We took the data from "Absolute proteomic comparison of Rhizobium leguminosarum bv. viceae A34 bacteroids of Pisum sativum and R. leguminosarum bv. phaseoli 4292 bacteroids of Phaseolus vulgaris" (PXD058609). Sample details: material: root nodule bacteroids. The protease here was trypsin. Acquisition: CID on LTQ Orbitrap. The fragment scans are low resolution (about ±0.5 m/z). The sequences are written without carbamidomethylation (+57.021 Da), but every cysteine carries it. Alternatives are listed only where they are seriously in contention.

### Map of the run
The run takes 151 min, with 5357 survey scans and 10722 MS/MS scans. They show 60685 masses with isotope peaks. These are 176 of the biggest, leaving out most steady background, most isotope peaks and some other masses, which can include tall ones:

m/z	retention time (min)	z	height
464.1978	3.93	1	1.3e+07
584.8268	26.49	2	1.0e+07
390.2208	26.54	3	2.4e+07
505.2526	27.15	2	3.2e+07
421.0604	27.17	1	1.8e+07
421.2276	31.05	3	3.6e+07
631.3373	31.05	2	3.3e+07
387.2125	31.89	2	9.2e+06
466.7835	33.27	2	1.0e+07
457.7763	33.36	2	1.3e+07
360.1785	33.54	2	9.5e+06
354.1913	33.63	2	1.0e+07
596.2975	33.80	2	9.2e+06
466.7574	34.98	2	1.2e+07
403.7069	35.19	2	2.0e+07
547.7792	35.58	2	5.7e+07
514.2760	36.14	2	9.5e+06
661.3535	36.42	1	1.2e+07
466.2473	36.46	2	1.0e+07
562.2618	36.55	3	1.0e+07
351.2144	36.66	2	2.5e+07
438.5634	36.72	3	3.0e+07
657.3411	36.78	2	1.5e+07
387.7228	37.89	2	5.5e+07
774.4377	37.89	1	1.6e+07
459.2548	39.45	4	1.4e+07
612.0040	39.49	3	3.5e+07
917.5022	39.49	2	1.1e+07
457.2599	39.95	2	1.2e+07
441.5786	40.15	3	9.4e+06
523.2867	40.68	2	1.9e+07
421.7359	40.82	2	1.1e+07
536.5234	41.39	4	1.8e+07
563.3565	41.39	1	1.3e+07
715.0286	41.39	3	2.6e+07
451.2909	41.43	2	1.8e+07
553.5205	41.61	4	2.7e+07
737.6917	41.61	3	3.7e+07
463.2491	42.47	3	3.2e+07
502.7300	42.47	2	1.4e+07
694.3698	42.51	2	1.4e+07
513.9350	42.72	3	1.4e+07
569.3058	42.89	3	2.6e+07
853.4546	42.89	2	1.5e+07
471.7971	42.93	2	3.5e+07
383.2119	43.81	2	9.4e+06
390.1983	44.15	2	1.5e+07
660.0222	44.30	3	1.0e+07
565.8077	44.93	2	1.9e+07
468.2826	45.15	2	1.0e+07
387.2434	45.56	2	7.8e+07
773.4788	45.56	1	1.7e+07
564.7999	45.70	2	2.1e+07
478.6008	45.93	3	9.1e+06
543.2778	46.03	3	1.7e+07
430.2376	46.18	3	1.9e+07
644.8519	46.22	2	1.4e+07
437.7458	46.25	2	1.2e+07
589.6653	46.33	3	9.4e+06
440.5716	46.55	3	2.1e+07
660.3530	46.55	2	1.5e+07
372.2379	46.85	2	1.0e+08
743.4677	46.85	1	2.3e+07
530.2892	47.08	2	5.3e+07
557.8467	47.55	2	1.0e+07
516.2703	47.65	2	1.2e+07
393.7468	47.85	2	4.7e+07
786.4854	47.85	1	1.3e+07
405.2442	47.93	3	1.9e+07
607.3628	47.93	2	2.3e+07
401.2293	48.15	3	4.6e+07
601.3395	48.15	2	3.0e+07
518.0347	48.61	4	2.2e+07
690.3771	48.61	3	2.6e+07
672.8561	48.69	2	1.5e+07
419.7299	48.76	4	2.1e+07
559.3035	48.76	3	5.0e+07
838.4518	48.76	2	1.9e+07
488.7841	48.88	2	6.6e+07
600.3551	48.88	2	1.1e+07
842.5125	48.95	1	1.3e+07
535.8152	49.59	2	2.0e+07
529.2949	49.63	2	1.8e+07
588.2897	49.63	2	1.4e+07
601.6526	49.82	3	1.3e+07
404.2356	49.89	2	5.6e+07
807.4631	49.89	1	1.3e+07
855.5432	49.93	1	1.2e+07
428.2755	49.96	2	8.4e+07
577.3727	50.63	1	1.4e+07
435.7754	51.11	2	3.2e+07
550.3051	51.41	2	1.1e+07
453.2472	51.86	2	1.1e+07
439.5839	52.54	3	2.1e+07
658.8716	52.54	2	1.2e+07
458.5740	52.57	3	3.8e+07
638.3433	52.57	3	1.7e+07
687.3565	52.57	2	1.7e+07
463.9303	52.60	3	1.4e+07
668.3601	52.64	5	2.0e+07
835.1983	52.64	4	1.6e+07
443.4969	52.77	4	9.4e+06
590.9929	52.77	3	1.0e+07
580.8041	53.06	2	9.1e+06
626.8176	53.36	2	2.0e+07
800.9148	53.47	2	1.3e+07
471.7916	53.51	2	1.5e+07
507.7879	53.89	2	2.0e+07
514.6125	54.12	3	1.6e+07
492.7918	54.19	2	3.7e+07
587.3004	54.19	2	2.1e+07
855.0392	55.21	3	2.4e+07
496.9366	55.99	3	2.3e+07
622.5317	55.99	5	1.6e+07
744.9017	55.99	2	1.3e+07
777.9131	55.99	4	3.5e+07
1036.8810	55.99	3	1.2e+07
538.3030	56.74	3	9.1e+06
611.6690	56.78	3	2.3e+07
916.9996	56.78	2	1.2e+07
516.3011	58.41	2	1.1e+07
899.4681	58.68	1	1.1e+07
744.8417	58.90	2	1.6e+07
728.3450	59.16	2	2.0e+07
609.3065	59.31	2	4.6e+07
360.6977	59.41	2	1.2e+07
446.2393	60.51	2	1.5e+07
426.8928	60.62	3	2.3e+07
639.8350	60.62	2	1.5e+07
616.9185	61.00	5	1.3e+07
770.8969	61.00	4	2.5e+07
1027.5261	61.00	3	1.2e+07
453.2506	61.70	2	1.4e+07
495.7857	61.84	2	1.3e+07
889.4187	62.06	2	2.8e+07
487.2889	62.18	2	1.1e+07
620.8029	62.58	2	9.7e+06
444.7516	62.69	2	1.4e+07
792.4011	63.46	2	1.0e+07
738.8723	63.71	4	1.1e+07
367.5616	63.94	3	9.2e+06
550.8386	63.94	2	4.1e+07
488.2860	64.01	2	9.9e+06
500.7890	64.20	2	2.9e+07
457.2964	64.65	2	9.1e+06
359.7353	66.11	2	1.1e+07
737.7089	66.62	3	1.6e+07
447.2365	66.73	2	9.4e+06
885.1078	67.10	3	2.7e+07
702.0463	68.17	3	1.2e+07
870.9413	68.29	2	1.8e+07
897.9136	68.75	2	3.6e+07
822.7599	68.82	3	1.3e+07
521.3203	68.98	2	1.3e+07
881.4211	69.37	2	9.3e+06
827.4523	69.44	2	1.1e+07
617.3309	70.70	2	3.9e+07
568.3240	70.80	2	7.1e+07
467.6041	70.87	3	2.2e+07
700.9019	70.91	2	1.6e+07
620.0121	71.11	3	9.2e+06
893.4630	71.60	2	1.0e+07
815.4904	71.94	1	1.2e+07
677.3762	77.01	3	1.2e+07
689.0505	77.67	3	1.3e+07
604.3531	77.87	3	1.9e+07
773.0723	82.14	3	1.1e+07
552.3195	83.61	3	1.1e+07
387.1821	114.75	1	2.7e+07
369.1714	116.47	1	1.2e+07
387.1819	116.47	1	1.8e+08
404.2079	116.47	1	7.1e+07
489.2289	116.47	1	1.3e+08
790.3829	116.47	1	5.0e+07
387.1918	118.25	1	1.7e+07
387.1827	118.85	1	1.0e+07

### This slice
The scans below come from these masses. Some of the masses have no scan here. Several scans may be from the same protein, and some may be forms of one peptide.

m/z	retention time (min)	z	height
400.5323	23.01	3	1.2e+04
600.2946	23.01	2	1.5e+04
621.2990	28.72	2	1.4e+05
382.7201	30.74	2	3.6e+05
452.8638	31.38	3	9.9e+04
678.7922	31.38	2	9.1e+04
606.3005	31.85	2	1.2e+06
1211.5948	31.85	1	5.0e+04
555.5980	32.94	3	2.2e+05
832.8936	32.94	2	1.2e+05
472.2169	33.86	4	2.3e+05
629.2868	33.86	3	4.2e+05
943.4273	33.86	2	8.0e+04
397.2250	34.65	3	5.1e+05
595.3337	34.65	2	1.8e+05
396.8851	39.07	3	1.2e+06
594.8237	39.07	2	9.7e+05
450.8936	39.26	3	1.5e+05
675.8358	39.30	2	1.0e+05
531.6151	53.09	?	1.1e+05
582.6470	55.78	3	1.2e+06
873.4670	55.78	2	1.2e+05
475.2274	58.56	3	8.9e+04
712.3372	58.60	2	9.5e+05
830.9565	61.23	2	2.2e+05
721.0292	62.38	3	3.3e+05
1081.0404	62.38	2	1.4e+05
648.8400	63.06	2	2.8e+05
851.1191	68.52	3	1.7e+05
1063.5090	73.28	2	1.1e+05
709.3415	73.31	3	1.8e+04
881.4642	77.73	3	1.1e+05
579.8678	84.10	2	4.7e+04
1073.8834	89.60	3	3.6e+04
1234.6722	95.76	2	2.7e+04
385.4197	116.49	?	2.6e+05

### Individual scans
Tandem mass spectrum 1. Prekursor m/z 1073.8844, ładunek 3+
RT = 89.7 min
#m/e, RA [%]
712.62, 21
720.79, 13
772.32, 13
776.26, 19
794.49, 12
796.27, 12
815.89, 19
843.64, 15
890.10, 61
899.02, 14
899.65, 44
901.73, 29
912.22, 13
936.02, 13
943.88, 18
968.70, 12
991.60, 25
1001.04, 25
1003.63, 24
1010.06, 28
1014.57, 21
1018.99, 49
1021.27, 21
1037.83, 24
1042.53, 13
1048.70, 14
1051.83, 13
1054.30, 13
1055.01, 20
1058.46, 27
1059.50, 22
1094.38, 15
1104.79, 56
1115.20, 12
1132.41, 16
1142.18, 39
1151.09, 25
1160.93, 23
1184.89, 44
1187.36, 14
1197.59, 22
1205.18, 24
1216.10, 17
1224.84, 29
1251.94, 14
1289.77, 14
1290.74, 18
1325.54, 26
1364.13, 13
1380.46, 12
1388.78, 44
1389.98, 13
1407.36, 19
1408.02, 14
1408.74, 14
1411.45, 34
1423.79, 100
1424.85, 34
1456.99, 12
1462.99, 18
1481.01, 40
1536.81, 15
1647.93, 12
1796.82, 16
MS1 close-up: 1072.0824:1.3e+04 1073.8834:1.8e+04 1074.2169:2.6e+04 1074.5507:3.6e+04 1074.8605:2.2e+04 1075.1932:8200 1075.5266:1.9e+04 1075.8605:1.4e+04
Matched peaks: 901.73 y8; 1014.57 y9; 1184.89 y11; 1423.79 y14; 712.62 y14++; 1115.20 y21++; 991.60 b9; 1104.79 b10; 1408.02 b13; 1796.82 b16; 899.02 b16++; 1224.84 b23++; 1388.78 b26++; 1481.01 b28++; 890.10 b16-H2O++; 1424.85 y14 isotope
Interpretation: SGEEGRFIDLTTTCTQPAALGIEEAQALLK (0.90)
Source protein: Oxidoreductase (A4A59_18340, A0A154IIJ9)

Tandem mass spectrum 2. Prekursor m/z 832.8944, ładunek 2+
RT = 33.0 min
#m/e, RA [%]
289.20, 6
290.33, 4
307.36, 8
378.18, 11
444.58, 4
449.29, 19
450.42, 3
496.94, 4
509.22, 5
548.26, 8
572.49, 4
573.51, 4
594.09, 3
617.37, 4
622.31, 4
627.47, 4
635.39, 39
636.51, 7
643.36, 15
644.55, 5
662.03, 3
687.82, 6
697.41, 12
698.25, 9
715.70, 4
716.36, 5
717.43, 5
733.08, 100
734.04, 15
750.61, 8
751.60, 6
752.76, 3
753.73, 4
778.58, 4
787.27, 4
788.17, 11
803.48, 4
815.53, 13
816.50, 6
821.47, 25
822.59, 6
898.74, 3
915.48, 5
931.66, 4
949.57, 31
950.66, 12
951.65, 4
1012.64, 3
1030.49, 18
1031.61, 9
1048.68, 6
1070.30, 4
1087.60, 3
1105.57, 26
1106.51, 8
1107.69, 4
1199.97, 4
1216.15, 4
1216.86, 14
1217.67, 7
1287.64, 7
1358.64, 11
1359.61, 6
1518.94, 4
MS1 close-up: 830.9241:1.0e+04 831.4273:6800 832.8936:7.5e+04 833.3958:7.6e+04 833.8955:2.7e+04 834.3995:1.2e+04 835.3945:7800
Matched peaks: 307.36 y2; 378.18 y3; 449.29 y4; 548.26 y5; 635.39 y6; 750.61 y7; 821.47 y8; 949.57 y9; 1048.68 y10; 1105.57 y11; 697.41 y13++; 733.08 y14++; 716.36 b7; 915.48 b9; 1030.49 b10; 1287.64 b13; 1358.64 b14; 289.20 y2-H2O; 803.48 y8-H2O; 931.66 y9-H2O; 1087.60 y11-H2O; 1012.64 b10-H2O; 1216.86 b12 or y12-NH3; 450.42 y4 isotope; 636.51 y6 isotope; 822.59 y8 isotope; 950.66 y9 isotope; 1031.61 b10 isotope; 1106.51 y11 isotope; 1359.61 b14 isotope
Interpretation: AEACQGVKADSVAACK (0.99)
Source protein: D-xylose-binding periplasmic protein (A4U53_02950, A0A179BSB5)

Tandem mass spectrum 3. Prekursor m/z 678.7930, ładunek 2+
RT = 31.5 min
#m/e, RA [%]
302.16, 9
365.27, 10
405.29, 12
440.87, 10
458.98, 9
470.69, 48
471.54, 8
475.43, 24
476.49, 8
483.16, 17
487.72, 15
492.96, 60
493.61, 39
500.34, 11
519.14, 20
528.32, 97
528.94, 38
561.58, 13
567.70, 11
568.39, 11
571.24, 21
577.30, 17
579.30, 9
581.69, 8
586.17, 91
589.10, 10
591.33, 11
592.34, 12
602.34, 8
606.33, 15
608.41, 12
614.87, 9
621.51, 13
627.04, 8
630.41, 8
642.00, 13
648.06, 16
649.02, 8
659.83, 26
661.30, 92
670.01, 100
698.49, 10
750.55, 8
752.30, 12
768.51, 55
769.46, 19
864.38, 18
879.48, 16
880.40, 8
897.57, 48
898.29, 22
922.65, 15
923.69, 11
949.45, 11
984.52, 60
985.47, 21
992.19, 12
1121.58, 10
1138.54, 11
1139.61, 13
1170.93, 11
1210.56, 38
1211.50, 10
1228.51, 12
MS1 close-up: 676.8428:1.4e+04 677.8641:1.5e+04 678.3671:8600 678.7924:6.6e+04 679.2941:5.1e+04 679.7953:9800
Matched peaks: 365.27 y3; 608.41 y5; 768.51 y6; 897.57 y7; 984.52 y8; 492.96 y8++; 528.32 y9++; 586.17 y10++; 302.16 b3; 864.38 b8; 1139.61 b10; 1210.56 b11; 475.43 y4-H2O; 750.55 y6-H2O; 879.48 y7-H2O; 571.24 b6-H2O; 1121.58 b10-H2O; 670.01 precursor-H2O++; 476.49 y4-H2O isotope; 769.46 y6 isotope; 880.40 y7-H2O isotope; 985.47 y8 isotope; 1211.50 b11 isotope
Interpretation: GEDASECDKFAK (0.99)
Source protein: Cytochrome c oxidase subunit 6b-1 (PHAVU_008G176600g, V7B6M8, Phaseolus vulgaris)

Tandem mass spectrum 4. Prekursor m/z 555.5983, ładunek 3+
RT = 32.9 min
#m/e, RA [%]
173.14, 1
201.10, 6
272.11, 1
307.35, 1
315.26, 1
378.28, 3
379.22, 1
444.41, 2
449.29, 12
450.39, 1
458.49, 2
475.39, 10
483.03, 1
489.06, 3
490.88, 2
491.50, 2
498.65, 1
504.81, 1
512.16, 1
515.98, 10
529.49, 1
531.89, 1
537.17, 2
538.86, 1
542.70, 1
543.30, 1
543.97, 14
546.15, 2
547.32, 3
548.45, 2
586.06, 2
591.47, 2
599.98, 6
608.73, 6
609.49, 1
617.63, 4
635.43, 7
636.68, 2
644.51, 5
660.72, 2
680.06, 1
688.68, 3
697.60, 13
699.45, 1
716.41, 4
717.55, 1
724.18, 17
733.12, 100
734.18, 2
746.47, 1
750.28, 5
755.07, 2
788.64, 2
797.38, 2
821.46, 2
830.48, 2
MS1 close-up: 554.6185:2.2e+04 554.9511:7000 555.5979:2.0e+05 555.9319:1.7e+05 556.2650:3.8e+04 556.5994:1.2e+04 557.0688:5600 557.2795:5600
Same neutral mass as scan 2, at another charge and at about the same time. Shared peaks include scan 2's b7, y3, y4, y6, y7, y8, y13++ and y14++.
Matched peaks: 378.28 y3; 449.29 y4; 635.43 y6; 750.28 y7; 821.46 y8; 475.39 y9++; 617.63 y12++; 697.60 y13++; 733.12 y14++; 797.38 y15++; 201.10 b2; 716.41 b7; 458.49 b9++; 644.51 b13++; 724.18 y14-H2O++; 599.98 b12-H2O++; 515.98 b10++ or y10-H2O++; 379.22 y3 isotope; 450.39 y4 isotope; 717.55 b7 isotope
Interpretation: AEACQGVKADSVAACK (0.99)
Source protein: D-xylose-binding periplasmic protein (A4U53_02950, A0A179BSB5)

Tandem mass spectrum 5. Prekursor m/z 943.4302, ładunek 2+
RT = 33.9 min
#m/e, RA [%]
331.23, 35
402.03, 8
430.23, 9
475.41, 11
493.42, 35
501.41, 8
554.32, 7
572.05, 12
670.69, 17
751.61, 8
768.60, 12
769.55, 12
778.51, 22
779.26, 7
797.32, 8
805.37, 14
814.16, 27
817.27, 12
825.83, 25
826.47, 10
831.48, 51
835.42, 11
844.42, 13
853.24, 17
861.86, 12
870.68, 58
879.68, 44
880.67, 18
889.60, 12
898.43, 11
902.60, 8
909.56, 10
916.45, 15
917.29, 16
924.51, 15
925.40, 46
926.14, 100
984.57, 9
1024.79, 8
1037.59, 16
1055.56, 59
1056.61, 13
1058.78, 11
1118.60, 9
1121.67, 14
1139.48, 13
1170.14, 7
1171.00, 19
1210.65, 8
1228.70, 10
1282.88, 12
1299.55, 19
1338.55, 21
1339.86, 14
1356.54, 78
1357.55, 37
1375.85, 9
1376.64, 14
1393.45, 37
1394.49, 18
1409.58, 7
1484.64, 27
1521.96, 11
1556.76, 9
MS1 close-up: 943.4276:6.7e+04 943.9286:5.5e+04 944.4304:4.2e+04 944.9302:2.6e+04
Relative to scan 3, this peptide measures about 529.27 Da heavier. Recurring here: that scan's y6 and y8. Shifted by that mass: that scan's b3 to 831.48 (b8 here), b8 to 1393.45 (b13 here).
Matched peaks: 493.42 y4; 768.60 y6; 984.57 y8; 1055.56 y9; 1299.55 y11; 1356.54 y12; 1484.64 y13; 778.51 y14++; 814.16 y15++; 331.23 b3; 402.03 b4; 831.48 b8; 902.60 b9; 1118.60 b11; 1393.45 b13; 870.68 b16++; 475.41 y4-H2O; 751.61 y6-NH3; 1037.59 y9-H2O; 1338.55 y12-H2O; 1376.64 b13-NH3; 1056.61 y9 isotope; 1357.55 y12 isotope; 1394.49 b13 isotope
Interpretation: CVAAKGEDASECDKFAK (0.99)
Source protein: Cytochrome c oxidase subunit 6b-1 (PHAVU_008G176600g, V7B6M8, Phaseolus vulgaris)

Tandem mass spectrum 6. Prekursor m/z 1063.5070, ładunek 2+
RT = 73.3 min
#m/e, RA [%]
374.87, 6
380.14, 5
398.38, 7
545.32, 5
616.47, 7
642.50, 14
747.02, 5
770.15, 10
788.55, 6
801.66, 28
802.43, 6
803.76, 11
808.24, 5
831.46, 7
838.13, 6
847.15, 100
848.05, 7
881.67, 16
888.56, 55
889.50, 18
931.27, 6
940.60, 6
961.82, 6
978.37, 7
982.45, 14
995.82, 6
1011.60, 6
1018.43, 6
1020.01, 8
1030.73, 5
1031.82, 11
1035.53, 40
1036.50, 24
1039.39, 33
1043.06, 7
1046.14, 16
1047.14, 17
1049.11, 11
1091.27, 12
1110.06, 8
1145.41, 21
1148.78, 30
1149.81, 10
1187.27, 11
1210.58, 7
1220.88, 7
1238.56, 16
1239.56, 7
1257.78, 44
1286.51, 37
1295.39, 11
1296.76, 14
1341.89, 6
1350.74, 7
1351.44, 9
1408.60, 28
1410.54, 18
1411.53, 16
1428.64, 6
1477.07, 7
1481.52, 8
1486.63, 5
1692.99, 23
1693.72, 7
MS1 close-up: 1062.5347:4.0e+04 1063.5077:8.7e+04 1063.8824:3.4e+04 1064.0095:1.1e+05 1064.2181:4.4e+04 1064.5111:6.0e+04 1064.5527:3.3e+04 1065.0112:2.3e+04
Matched peaks: 616.47 y5; 801.66 y7; 888.56 y8; 1035.53 y9; 1148.78 y10; 1410.54 y12; 1692.99 y15; 847.15 y15++; 831.46 b9; 978.37 b10; 1091.27 b11; 1238.56 b12; 1018.43 y9-NH3; 838.13 y15-H2O++; 982.45 y18-H2O++; 1210.58 a12; 889.50 y8 isotope; 1036.50 y9 isotope; 1149.81 y10 isotope; 1239.56 b12 isotope; 1411.53 y12 isotope
Interpretation: GSSSDPNADFLFSGQQEVLK (0.90)
Source protein: D-xylose-binding periplasmic protein (A4U53_02950, A0A179BSB5)

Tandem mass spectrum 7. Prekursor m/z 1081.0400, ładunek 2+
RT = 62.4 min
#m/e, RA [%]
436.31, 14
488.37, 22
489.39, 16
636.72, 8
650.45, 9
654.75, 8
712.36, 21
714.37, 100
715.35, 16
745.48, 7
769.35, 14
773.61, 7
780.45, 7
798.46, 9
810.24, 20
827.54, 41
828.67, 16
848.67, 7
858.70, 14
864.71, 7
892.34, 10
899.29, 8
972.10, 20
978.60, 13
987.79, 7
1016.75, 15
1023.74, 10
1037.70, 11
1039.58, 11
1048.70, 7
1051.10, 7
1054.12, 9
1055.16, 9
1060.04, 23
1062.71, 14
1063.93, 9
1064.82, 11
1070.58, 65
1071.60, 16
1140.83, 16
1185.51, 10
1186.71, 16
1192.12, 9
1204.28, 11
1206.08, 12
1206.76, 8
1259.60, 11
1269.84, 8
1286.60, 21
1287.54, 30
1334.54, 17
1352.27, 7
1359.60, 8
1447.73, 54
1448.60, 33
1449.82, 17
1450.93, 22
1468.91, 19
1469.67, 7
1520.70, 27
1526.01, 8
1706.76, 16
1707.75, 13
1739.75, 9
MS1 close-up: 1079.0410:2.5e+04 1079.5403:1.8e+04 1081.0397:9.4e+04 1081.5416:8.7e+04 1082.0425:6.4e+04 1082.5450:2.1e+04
Matched peaks: 488.37 y4; 714.37 y6; 827.54 y7; 1070.58 y9; 1185.51 y10; 1286.60 y11; 1520.70 y13; 1706.76 y15; 712.36 b7; 1334.54 b12; 1447.73 b13; 715.35 y6 isotope; 828.67 y7 isotope; 1071.60 y9 isotope; 1448.60 b13 isotope; 1707.75 y15 isotope
Interpretation: IKNVGEAYTDGWLPENAQR (0.99)
Source protein: D-xylose-binding periplasmic protein (A4U53_02950, A0A179BSB5)

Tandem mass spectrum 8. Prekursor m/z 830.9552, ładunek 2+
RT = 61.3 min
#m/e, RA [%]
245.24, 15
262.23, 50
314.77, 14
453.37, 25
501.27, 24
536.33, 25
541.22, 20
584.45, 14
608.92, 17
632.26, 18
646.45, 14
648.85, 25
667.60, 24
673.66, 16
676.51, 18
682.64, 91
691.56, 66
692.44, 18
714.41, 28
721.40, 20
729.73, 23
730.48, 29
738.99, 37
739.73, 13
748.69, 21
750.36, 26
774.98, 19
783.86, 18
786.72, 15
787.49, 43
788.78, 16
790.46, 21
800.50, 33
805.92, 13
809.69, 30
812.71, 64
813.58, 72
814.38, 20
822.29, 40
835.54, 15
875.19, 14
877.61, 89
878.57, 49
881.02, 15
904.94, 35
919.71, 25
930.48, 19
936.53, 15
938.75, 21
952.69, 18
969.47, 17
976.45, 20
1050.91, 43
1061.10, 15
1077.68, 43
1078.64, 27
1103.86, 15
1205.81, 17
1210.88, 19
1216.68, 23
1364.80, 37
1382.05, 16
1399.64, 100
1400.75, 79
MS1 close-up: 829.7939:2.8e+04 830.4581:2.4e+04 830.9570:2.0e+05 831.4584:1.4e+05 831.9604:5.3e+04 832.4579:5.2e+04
Matched peaks: 262.23 y2; 691.56 y5; 790.46 y6; 877.61 y7; 976.45 y8; 1077.68 y9; 1205.81 y10; 682.64 y12++; 738.99 y13++; 584.45 b6; 1399.64 b13; 245.24 y2-NH3; 667.60 b7-H2O; 952.69 b10-H2O; 822.29 precursor-H2O++; 692.44 y5 isotope; 878.57 y7 isotope; 1078.64 y9 isotope; 1400.75 b13 isotope
Interpretation: IALGTQTVSVWKDSR (0.98)
Source protein: D-xylose-binding periplasmic protein (A4U53_02950, A0A179BSB5)

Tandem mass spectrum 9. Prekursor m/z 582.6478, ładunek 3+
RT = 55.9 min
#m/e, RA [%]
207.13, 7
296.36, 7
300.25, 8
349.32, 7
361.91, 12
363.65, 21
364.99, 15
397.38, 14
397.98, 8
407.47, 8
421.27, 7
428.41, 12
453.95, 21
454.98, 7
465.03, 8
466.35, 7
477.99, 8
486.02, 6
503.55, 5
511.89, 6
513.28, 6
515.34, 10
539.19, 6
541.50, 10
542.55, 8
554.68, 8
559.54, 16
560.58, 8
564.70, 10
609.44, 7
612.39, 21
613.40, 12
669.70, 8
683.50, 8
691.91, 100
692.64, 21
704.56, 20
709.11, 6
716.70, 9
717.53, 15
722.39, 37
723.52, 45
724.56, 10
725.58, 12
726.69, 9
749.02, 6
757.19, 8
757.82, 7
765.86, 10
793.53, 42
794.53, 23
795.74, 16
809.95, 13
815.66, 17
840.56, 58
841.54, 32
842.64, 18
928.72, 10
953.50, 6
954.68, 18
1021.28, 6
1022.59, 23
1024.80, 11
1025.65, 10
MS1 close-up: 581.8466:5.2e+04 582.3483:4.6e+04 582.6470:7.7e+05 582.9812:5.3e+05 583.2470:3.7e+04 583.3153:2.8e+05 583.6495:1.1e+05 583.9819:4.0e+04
Matched peaks: 722.39 y7; 361.91 y7++; 793.53 y8; 397.38 y8++; 453.95 y9++; 428.41 b4; 612.39 b6; 725.58 b7; 363.65 b7++; 840.56 b8; 953.50 b9; 1024.80 b10; 757.19 b15++; 541.50 b11++ or b5; 794.53 y8 isotope; 841.54 b8 isotope
Interpretation: RAAEIALDLAGGKDMSK (0.99)
Source protein: D-xylose-binding periplasmic protein (A4U53_02950, A0A179BSB5)

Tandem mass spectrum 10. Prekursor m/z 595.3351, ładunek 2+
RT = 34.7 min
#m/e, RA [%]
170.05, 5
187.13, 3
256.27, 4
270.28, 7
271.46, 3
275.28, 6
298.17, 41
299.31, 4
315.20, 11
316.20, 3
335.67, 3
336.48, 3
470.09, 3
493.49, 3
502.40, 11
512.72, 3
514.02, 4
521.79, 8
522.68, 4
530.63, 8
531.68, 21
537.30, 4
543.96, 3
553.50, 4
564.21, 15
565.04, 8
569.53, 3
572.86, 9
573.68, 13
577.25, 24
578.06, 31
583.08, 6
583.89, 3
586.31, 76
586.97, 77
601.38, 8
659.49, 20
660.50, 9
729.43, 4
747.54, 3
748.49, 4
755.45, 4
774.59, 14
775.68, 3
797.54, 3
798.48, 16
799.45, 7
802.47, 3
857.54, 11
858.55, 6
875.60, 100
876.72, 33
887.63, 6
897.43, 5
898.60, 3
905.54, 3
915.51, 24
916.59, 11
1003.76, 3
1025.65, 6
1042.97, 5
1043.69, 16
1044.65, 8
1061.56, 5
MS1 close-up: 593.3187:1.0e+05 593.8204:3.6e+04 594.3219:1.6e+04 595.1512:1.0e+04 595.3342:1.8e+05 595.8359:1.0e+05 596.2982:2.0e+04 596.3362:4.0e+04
Matched peaks: 275.28 y2; 659.49 y6; 774.59 y7; 875.60 y8; 1003.76 y9; 502.40 y9++; 315.20 b2; 802.47 b7; 915.51 b8; 1043.69 b9; 857.54 y8-H2O; 298.17 b2-NH3; 1025.65 b9-H2O; 586.31 precursor-H2O++; 775.68 y7 isotope; 876.72 y8 isotope; 916.59 b8 isotope; 1044.65 b9 isotope
Interpretation: WKTDEAAIKK (0.99)
Source protein: D-xylose-binding periplasmic protein (A4U53_02950, A0A179BSB5)

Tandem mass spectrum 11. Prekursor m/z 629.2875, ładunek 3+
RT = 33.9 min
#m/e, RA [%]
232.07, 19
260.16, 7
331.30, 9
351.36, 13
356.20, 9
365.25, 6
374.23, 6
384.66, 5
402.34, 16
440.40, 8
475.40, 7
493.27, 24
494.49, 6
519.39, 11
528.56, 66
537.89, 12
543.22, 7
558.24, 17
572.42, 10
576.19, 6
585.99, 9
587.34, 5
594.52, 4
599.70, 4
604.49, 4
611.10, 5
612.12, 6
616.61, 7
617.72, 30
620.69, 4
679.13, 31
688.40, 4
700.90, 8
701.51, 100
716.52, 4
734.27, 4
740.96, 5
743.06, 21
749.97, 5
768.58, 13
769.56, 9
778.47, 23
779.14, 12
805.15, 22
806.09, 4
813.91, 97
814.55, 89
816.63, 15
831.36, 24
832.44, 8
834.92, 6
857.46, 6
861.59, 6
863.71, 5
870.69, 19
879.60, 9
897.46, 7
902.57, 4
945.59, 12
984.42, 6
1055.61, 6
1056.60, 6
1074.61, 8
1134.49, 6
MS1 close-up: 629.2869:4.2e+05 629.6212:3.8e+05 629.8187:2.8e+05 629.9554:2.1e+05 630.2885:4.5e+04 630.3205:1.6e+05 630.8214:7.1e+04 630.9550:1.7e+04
Same neutral mass as scan 5, at another charge and at about the same time. Shared peaks include scan 5's b8, b9, b16++, y6, y8, y9, y14++ and y15++.
Matched peaks: 365.25 y3; 768.58 y6; 897.46 y7; 984.42 y8; 1055.61 y9; 528.56 y9++; 585.99 y10++; 679.13 y12++; 743.06 y13++; 778.47 y14++; 813.91 y15++; 863.71 y16++; 260.16 b2; 331.30 b3; 402.34 b4; 587.34 b6; 716.52 b7; 831.36 b8; 902.57 b9; 834.92 b15++; 870.69 b16++; 475.40 y4-H2O; 879.60 y7-H2O; 805.15 y15-H2O++; 232.07 a2; 519.39 y9-H2O++ or y14+++; 832.44 b8 isotope
Interpretation: CVAAKGEDASECDKFAK (0.99)
Source protein: Cytochrome c oxidase subunit 6b-1 (PHAVU_008G176600g, V7B6M8, Phaseolus vulgaris)

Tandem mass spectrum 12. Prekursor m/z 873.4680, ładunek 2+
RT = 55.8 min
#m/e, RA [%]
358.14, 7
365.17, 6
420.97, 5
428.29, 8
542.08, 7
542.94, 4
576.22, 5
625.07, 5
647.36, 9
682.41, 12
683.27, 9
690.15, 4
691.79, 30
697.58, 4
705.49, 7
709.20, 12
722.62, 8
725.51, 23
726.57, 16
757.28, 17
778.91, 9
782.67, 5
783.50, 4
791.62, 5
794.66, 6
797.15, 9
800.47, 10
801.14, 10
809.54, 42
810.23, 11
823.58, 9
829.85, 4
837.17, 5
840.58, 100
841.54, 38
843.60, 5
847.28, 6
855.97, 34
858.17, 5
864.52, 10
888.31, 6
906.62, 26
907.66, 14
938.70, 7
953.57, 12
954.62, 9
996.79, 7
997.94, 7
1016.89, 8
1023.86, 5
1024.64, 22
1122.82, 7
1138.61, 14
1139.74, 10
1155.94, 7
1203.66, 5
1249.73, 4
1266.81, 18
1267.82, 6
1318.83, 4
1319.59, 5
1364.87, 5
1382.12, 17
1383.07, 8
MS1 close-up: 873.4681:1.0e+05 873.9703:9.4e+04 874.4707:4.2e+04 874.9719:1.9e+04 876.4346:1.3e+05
The same neutral mass as scan 9, at another charge and at about the same time. The peaks in common include scan 9's b4, b7, b8, b9 and b10.
Matched peaks: 365.17 y3; 906.62 y9; 1318.83 y13; 428.29 b4; 725.51 b7; 840.58 b8; 953.57 b9; 1024.64 b10; 1138.61 b12; 1266.81 b13; 800.47 b16++; 647.36 y6-H2O; 705.49 y7-NH3; 823.58 b8-NH3; 1249.73 b13-NH3; 1364.87 b14-NH3; 697.58 a7; 864.52 precursor-H2O++; 841.54 b8 isotope; 907.66 y9 isotope; 954.62 b9 isotope; 1139.74 b12 isotope; 1267.82 b13 isotope
Interpretation: RAAEIALDLAGGKDMSK (0.99)
Source protein: D-xylose-binding periplasmic protein (A4U53_02950, A0A179BSB5)

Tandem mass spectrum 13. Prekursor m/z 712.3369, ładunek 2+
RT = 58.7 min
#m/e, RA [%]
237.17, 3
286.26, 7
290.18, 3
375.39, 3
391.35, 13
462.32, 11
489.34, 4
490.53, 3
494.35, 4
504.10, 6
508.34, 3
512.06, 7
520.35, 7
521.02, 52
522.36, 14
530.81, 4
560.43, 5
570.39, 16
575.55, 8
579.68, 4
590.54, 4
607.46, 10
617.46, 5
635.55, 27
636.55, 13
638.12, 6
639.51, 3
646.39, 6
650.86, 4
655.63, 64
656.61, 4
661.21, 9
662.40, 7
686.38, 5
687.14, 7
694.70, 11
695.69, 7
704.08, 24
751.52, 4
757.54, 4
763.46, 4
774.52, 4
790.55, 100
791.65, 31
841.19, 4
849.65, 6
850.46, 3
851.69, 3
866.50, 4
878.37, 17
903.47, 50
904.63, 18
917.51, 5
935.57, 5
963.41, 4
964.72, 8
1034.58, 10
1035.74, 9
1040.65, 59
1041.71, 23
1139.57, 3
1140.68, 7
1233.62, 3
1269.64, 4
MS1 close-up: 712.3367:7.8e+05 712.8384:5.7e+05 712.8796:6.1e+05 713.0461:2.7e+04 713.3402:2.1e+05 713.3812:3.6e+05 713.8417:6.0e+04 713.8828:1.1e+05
Matched peaks: 489.34 y4; 560.43 y5; 661.21 y6; 774.52 y7; 655.63 y11++; 763.46 b6; 935.57 b8; 917.51 b8-H2O
Interpretation: NMEQFLTANNNK (0.95)
Source protein: D-xylose-binding periplasmic protein (A4U53_02950, A0A179BSB5)

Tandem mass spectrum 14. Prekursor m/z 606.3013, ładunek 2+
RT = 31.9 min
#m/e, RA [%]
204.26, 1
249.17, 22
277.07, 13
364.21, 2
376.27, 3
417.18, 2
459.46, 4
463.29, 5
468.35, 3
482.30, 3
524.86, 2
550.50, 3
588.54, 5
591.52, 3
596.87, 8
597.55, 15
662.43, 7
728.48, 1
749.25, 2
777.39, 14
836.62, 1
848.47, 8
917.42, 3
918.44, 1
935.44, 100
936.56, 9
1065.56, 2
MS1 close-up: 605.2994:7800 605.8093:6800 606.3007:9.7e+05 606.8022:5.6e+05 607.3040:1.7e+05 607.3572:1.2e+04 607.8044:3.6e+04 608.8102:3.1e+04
Matched peaks: 376.27 y4; 463.29 y5; 591.52 y6; 662.43 y7; 777.39 y8; 848.47 y9; 935.44 y10; 468.35 y10++; 277.07 b2; 364.21 b3; 550.50 b5; 1065.56 b11; 917.42 y10-H2O; 459.46 y10-H2O++; 417.18 b4-H2O; 249.17 a2; 597.55 precursor-H2O++; 936.56 y10 isotope
Interpretation: YISADAQSSAAK (0.99)
Source protein: D-xylose-binding periplasmic protein (A4U53_02950, A0A179BSB5)

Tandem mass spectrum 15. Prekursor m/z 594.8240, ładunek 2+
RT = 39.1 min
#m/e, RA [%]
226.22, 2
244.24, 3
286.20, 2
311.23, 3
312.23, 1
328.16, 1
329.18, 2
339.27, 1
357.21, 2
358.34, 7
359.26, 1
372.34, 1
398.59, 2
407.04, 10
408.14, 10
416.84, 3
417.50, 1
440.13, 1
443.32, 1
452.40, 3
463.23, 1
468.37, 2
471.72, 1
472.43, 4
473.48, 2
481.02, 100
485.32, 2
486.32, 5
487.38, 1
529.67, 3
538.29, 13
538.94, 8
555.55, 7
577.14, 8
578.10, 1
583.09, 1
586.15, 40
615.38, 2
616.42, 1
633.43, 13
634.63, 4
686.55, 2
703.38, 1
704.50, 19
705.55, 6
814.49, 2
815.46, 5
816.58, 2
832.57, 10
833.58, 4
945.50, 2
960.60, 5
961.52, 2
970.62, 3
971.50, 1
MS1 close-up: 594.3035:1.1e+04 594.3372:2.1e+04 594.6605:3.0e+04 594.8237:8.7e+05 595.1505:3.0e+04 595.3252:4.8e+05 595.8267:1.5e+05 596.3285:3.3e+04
Matched peaks: 244.24 y2; 358.34 y4; 486.32 y5; 633.43 y6; 704.50 y7; 832.57 y8; 416.84 y8++; 452.40 y9++; 960.60 y10; 481.02 y10++; 286.20 b3; 615.38 y6-H2O; 815.46 y8-NH3; 538.29 b6-H2O; 586.15 precursor-H2O++; 359.26 y4 isotope; 487.38 y5 isotope; 705.55 y7 isotope; 816.58 y8-NH3 isotope; 833.58 y8 isotope; 961.52 y10 isotope
Interpretation: IDGAQAFKGGPK (0.99)
Source protein: D-xylose-binding periplasmic protein (A4U53_02950, A0A179BSB5)

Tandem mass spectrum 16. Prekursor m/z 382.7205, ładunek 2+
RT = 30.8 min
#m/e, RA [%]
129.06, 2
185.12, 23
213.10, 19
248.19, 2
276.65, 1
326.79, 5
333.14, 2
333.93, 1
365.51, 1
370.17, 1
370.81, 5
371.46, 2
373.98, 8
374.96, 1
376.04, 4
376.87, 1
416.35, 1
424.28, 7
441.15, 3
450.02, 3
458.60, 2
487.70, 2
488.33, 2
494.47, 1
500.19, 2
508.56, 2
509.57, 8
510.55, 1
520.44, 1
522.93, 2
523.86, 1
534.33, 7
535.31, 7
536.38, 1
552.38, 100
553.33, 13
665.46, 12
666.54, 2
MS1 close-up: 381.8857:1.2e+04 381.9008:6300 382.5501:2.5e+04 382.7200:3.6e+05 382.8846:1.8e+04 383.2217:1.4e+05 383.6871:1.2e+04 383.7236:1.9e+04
Matched peaks: none
Interpretation: no confident match

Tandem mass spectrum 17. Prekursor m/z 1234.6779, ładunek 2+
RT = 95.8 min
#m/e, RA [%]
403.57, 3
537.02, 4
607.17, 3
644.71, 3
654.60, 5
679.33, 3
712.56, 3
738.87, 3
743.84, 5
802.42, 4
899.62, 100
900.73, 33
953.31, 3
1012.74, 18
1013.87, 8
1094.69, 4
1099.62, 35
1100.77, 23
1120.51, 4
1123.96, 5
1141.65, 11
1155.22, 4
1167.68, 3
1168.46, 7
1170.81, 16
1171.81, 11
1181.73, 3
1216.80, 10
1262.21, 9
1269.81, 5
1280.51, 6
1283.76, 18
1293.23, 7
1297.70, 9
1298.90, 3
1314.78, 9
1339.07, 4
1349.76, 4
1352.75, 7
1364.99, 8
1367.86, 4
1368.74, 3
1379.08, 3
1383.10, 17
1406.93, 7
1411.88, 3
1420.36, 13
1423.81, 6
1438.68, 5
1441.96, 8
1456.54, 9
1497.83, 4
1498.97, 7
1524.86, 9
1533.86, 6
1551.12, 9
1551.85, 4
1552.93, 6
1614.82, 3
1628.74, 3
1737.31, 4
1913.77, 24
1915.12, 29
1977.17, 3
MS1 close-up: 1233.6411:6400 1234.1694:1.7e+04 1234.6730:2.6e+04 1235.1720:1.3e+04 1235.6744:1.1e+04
Matched peaks: 802.42 y8; 899.62 y9; 1012.74 y10; 1099.62 y11; 1170.81 y12; 1283.76 y13; 1383.10 y14; 1497.83 y15; 1628.74 y16; 1913.77 y19; 1297.70 b12; 1364.99 y14-H2O; 1167.68 b11-NH3; 1438.68 b14-NH3; 1551.85 b15-NH3; 1977.17 b20-NH3; 1269.81 a12; 900.73 y9 isotope; 1013.87 y10 isotope; 1100.77 y11 isotope; 1171.81 y12 isotope
Interpretation: INVLNPSTMDVLASLPSAGLAEVR as its M+1 isotope (0.70) / IN(deam)VLNPSTMDVLASLPSAGLAEVR (0.20) / INVLN(deam)PSTMDVLASLPSAGLAEVR (0.10)
Source protein: Succinate-semialdehyde dehydrogenase/glutarate-semialdehyde dehydrogenase (GGE66_006759, A0A7W7E433)

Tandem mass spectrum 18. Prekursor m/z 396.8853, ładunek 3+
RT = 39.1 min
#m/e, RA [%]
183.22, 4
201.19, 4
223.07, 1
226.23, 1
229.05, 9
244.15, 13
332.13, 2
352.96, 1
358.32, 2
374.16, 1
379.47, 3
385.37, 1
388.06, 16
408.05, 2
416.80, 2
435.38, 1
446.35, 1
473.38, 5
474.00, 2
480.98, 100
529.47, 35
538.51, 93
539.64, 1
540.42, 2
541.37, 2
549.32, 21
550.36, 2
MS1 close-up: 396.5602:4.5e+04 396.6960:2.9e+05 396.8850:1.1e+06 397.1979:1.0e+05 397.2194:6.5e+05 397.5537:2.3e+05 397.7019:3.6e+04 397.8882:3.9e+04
Matched peaks: 244.15 y2; 480.98 y10++; 538.51 y11++; 229.05 b2; 473.38 b10++; 529.47 y11-H2O++; 201.19 a2
Interpretation: IDGAQAFKGGPK (0.99)
Source protein: D-xylose-binding periplasmic protein (A4U53_02950, A0A179BSB5)

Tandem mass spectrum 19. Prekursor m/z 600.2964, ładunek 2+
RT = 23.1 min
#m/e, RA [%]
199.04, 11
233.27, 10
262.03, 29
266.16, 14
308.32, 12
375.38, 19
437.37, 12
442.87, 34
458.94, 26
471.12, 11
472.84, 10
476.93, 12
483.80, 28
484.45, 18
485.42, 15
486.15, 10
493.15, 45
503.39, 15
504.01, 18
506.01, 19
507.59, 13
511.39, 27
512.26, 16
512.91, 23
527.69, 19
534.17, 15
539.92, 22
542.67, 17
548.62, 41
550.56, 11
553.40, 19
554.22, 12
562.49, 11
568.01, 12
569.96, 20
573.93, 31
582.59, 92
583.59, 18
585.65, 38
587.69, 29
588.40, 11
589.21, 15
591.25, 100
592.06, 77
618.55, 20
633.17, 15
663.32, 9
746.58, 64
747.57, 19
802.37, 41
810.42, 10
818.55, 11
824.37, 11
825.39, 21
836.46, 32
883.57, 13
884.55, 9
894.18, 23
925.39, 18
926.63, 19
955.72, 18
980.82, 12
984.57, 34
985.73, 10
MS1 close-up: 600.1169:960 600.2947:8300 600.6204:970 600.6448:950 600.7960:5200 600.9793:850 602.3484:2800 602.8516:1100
Matched peaks: 375.38 y3; 503.39 y4; 618.55 y5; 746.58 y6; 883.57 y7; 984.57 y8; 493.15 y8++; 582.59 b5; 825.39 b7; 437.37 b4-NH3; 591.25 precursor-H2O++; 583.59 b5 isotope; 747.57 y6 isotope; 884.55 y7 isotope; 985.73 y8 isotope
Interpretation: SQTHQDQLSR (0.99)
Source protein: ADP/GDP-polyphosphate phosphotransferase (DLJ82_6524, A0A2Z4YVE0)

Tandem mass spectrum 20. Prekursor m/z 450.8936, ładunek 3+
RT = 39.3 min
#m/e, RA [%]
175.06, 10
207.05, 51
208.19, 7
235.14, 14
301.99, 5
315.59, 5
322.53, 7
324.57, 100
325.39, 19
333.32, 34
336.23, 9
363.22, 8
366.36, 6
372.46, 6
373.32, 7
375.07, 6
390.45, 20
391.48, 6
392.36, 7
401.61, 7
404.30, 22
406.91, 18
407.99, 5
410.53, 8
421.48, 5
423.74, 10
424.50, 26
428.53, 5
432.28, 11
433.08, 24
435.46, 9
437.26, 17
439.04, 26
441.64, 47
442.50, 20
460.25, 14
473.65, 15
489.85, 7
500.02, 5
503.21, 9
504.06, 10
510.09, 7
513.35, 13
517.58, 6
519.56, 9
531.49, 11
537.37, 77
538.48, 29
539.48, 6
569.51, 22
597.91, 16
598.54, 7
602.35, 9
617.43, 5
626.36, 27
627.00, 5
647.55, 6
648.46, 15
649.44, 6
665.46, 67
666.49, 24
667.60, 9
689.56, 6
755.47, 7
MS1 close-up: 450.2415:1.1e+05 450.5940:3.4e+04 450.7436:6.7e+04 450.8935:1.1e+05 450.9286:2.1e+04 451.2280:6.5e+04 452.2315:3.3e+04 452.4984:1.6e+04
Matched peaks: 175.06 y1; 373.32 y3; 460.25 y4; 597.91 y12++; 602.35 b6; 489.85 b10++; 513.35 y5-H2O; 336.23 b7-H2O++; 437.26 b9-H2O++
Interpretation: RVGGMTSMASPTR (0.99)
Source protein: Oxidoreductase (A4A59_18340, A0A154IIJ9)

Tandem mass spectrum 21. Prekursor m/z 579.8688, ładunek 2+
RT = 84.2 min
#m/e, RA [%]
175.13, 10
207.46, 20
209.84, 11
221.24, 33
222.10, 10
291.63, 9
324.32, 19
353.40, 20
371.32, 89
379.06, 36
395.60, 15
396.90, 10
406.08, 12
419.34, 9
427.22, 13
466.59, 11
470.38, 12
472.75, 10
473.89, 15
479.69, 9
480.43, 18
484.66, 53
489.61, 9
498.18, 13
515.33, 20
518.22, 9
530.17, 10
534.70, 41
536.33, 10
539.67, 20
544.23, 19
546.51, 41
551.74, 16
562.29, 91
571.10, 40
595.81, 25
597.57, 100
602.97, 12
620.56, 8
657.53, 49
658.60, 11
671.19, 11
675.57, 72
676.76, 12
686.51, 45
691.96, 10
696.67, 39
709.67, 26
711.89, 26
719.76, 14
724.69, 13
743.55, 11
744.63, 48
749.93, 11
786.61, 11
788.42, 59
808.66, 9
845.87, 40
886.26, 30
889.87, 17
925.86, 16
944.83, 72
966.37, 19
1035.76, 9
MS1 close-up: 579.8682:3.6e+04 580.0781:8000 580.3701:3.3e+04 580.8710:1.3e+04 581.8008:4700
Matched peaks: 175.13 y1; 371.32 y3; 484.66 y4; 597.57 y5; 744.63 y6; 845.87 y7; 944.83 y8; 562.29 b5; 675.57 b6; 788.42 b7; 353.40 y3-H2O; 657.53 b6-H2O; 571.10 precursor-H2O++; 658.60 b6-H2O isotope; 676.76 b6 isotope
Interpretation: TLVTFIIPVR (0.99)
Source protein: Galactosyl transferase (A4A59_26060, A0A154IDT6)

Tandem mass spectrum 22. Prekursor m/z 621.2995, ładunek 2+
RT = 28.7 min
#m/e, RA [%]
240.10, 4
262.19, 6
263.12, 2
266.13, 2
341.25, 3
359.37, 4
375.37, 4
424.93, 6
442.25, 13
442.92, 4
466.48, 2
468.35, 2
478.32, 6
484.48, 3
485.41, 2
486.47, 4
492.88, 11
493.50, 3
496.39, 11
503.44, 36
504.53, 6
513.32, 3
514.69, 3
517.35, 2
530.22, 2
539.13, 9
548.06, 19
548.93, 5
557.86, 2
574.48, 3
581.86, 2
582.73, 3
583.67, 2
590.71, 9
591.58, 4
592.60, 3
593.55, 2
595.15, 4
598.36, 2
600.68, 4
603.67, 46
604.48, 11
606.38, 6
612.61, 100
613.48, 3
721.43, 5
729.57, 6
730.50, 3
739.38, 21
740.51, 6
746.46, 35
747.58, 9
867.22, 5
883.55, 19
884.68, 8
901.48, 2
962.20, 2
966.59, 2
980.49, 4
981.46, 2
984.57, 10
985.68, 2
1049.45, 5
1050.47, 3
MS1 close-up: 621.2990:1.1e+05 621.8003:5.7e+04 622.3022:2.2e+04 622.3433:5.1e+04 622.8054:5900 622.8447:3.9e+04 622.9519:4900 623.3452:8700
Against scan 19, the neutral mass is about 42.01 Da heavier. Shared peaks include that scan's y3, y4, y6, y7, y8 and y8++.
Matched peaks: 262.19 y2; 375.37 y3; 503.44 y4; 746.46 y6; 883.55 y7; 442.25 y7++; 984.57 y8; 492.88 y8++; 359.37 b3; 496.39 b4; 739.38 b6; 980.49 b8; 966.59 y8-H2O; 548.06 y9-H2O++; 240.10 b2-H2O; 341.25 b3-H2O; 478.32 b4-H2O; 606.38 b5-H2O; 721.43 b6-H2O; 1049.45 b9-H2O; 612.61 precursor-H2O++; 504.53 y4 isotope; 740.51 b6 isotope; 747.58 y6 isotope; 884.68 y7 isotope; 981.46 b8 isotope; 985.68 y8 isotope
Interpretation: (ac)-SQTHQDQLSR (0.99)
Source protein: ADP/GDP-polyphosphate phosphotransferase (DLJ82_6524, A0A2Z4YVE0)

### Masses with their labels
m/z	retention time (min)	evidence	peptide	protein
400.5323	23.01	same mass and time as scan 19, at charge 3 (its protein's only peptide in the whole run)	SQTHQDQLSR	ADP/GDP-polyphosphate phosphotransferase (A0A2Z4YVE0) (rests on one peptide)
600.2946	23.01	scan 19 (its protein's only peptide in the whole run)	SQTHQDQLSR	ADP/GDP-polyphosphate phosphotransferase (A0A2Z4YVE0) (rests on one peptide)
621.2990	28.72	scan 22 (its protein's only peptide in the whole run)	(ac)-SQTHQDQLSR	ADP/GDP-polyphosphate phosphotransferase (A0A2Z4YVE0) (rests on one peptide)
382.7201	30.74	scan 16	unassigned	-
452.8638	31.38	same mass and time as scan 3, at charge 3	GEDASECDKFAK	Cytochrome c oxidase subunit 6b-1 (V7B6M8)
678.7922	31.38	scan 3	GEDASECDKFAK	Cytochrome c oxidase subunit 6b-1 (V7B6M8)
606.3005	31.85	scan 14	YISADAQSSAAK	D-xylose-binding periplasmic protein (A0A179BSB5)
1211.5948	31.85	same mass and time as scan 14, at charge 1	YISADAQSSAAK	D-xylose-binding periplasmic protein (A0A179BSB5)
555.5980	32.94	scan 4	AEACQGVKADSVAACK	D-xylose-binding periplasmic protein (A0A179BSB5)
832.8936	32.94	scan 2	AEACQGVKADSVAACK	D-xylose-binding periplasmic protein (A0A179BSB5)
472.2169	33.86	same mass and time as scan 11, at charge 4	CVAAKGEDASECDKFAK	Cytochrome c oxidase subunit 6b-1 (V7B6M8)
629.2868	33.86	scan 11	CVAAKGEDASECDKFAK	Cytochrome c oxidase subunit 6b-1 (V7B6M8)
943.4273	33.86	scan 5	CVAAKGEDASECDKFAK	Cytochrome c oxidase subunit 6b-1 (V7B6M8)
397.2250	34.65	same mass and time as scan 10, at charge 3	WKTDEAAIKK	D-xylose-binding periplasmic protein (A0A179BSB5)
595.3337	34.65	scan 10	WKTDEAAIKK	D-xylose-binding periplasmic protein (A0A179BSB5)
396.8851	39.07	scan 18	IDGAQAFKGGPK	D-xylose-binding periplasmic protein (A0A179BSB5)
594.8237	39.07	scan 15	IDGAQAFKGGPK	D-xylose-binding periplasmic protein (A0A179BSB5)
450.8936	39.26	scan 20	RVGGMTSMASPTR	Oxidoreductase (A0A154IIJ9)
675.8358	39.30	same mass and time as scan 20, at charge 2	RVGGMTSMASPTR	Oxidoreductase (A0A154IIJ9)
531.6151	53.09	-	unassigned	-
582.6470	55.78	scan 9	RAAEIALDLAGGKDMSK	D-xylose-binding periplasmic protein (A0A179BSB5)
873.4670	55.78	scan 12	RAAEIALDLAGGKDMSK	D-xylose-binding periplasmic protein (A0A179BSB5)
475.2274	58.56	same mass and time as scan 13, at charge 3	NMEQFLTANNNK	D-xylose-binding periplasmic protein (A0A179BSB5)
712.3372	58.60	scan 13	NMEQFLTANNNK	D-xylose-binding periplasmic protein (A0A179BSB5)
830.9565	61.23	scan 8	IALGTQTVSVWKDSR	D-xylose-binding periplasmic protein (A0A179BSB5)
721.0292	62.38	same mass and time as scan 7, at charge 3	IKNVGEAYTDGWLPENAQR	D-xylose-binding periplasmic protein (A0A179BSB5)
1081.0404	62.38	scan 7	IKNVGEAYTDGWLPENAQR	D-xylose-binding periplasmic protein (A0A179BSB5)
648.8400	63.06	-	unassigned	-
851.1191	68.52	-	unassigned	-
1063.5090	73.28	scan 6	GSSSDPNADFLFSGQQEVLK	D-xylose-binding periplasmic protein (A0A179BSB5)
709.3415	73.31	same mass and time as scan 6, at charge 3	GSSSDPNADFLFSGQQEVLK	D-xylose-binding periplasmic protein (A0A179BSB5)
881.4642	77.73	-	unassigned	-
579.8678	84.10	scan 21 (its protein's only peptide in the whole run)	TLVTFIIPVR	Galactosyl transferase (A0A154IDT6) (rests on one peptide)
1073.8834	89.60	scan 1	SGEEGRFIDLTTTCTQPAALGIEEAQALLK	Oxidoreductase (A0A154IIJ9)
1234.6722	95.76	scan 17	INVLNPSTMDVLASLPSAGLAEVR as its M+1 isotope (uncertain)	Succinate-semialdehyde dehydrogenase/glutarate-semialdehyde dehydrogenase (A0A7W7E433)
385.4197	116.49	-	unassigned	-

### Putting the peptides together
- Scans 1 and 20: 2 peptides of Oxidoreductase (A4A59_18340, A0A154IIJ9). These scans cover residues 195-207 and 348-377 of its 377 residues.
- Scans 2, 4, 6, 7, 8, 9, 10, 12, 13, 14, 15 and 18: 9 peptides of D-xylose-binding periplasmic protein (A4U53_02950, A0A179BSB5). These scans cover residues 40-49, 58-69, 153-172, 180-210, 253-267, 272-300 and 331-346 of its 346 residues.
- Scans 3, 5 and 11: 2 peptides of Cytochrome c oxidase subunit 6b-1 (PHAVU_008G176600g, V7B6M8, Phaseolus vulgaris). These scans cover residues 134-150 of its 177 residues.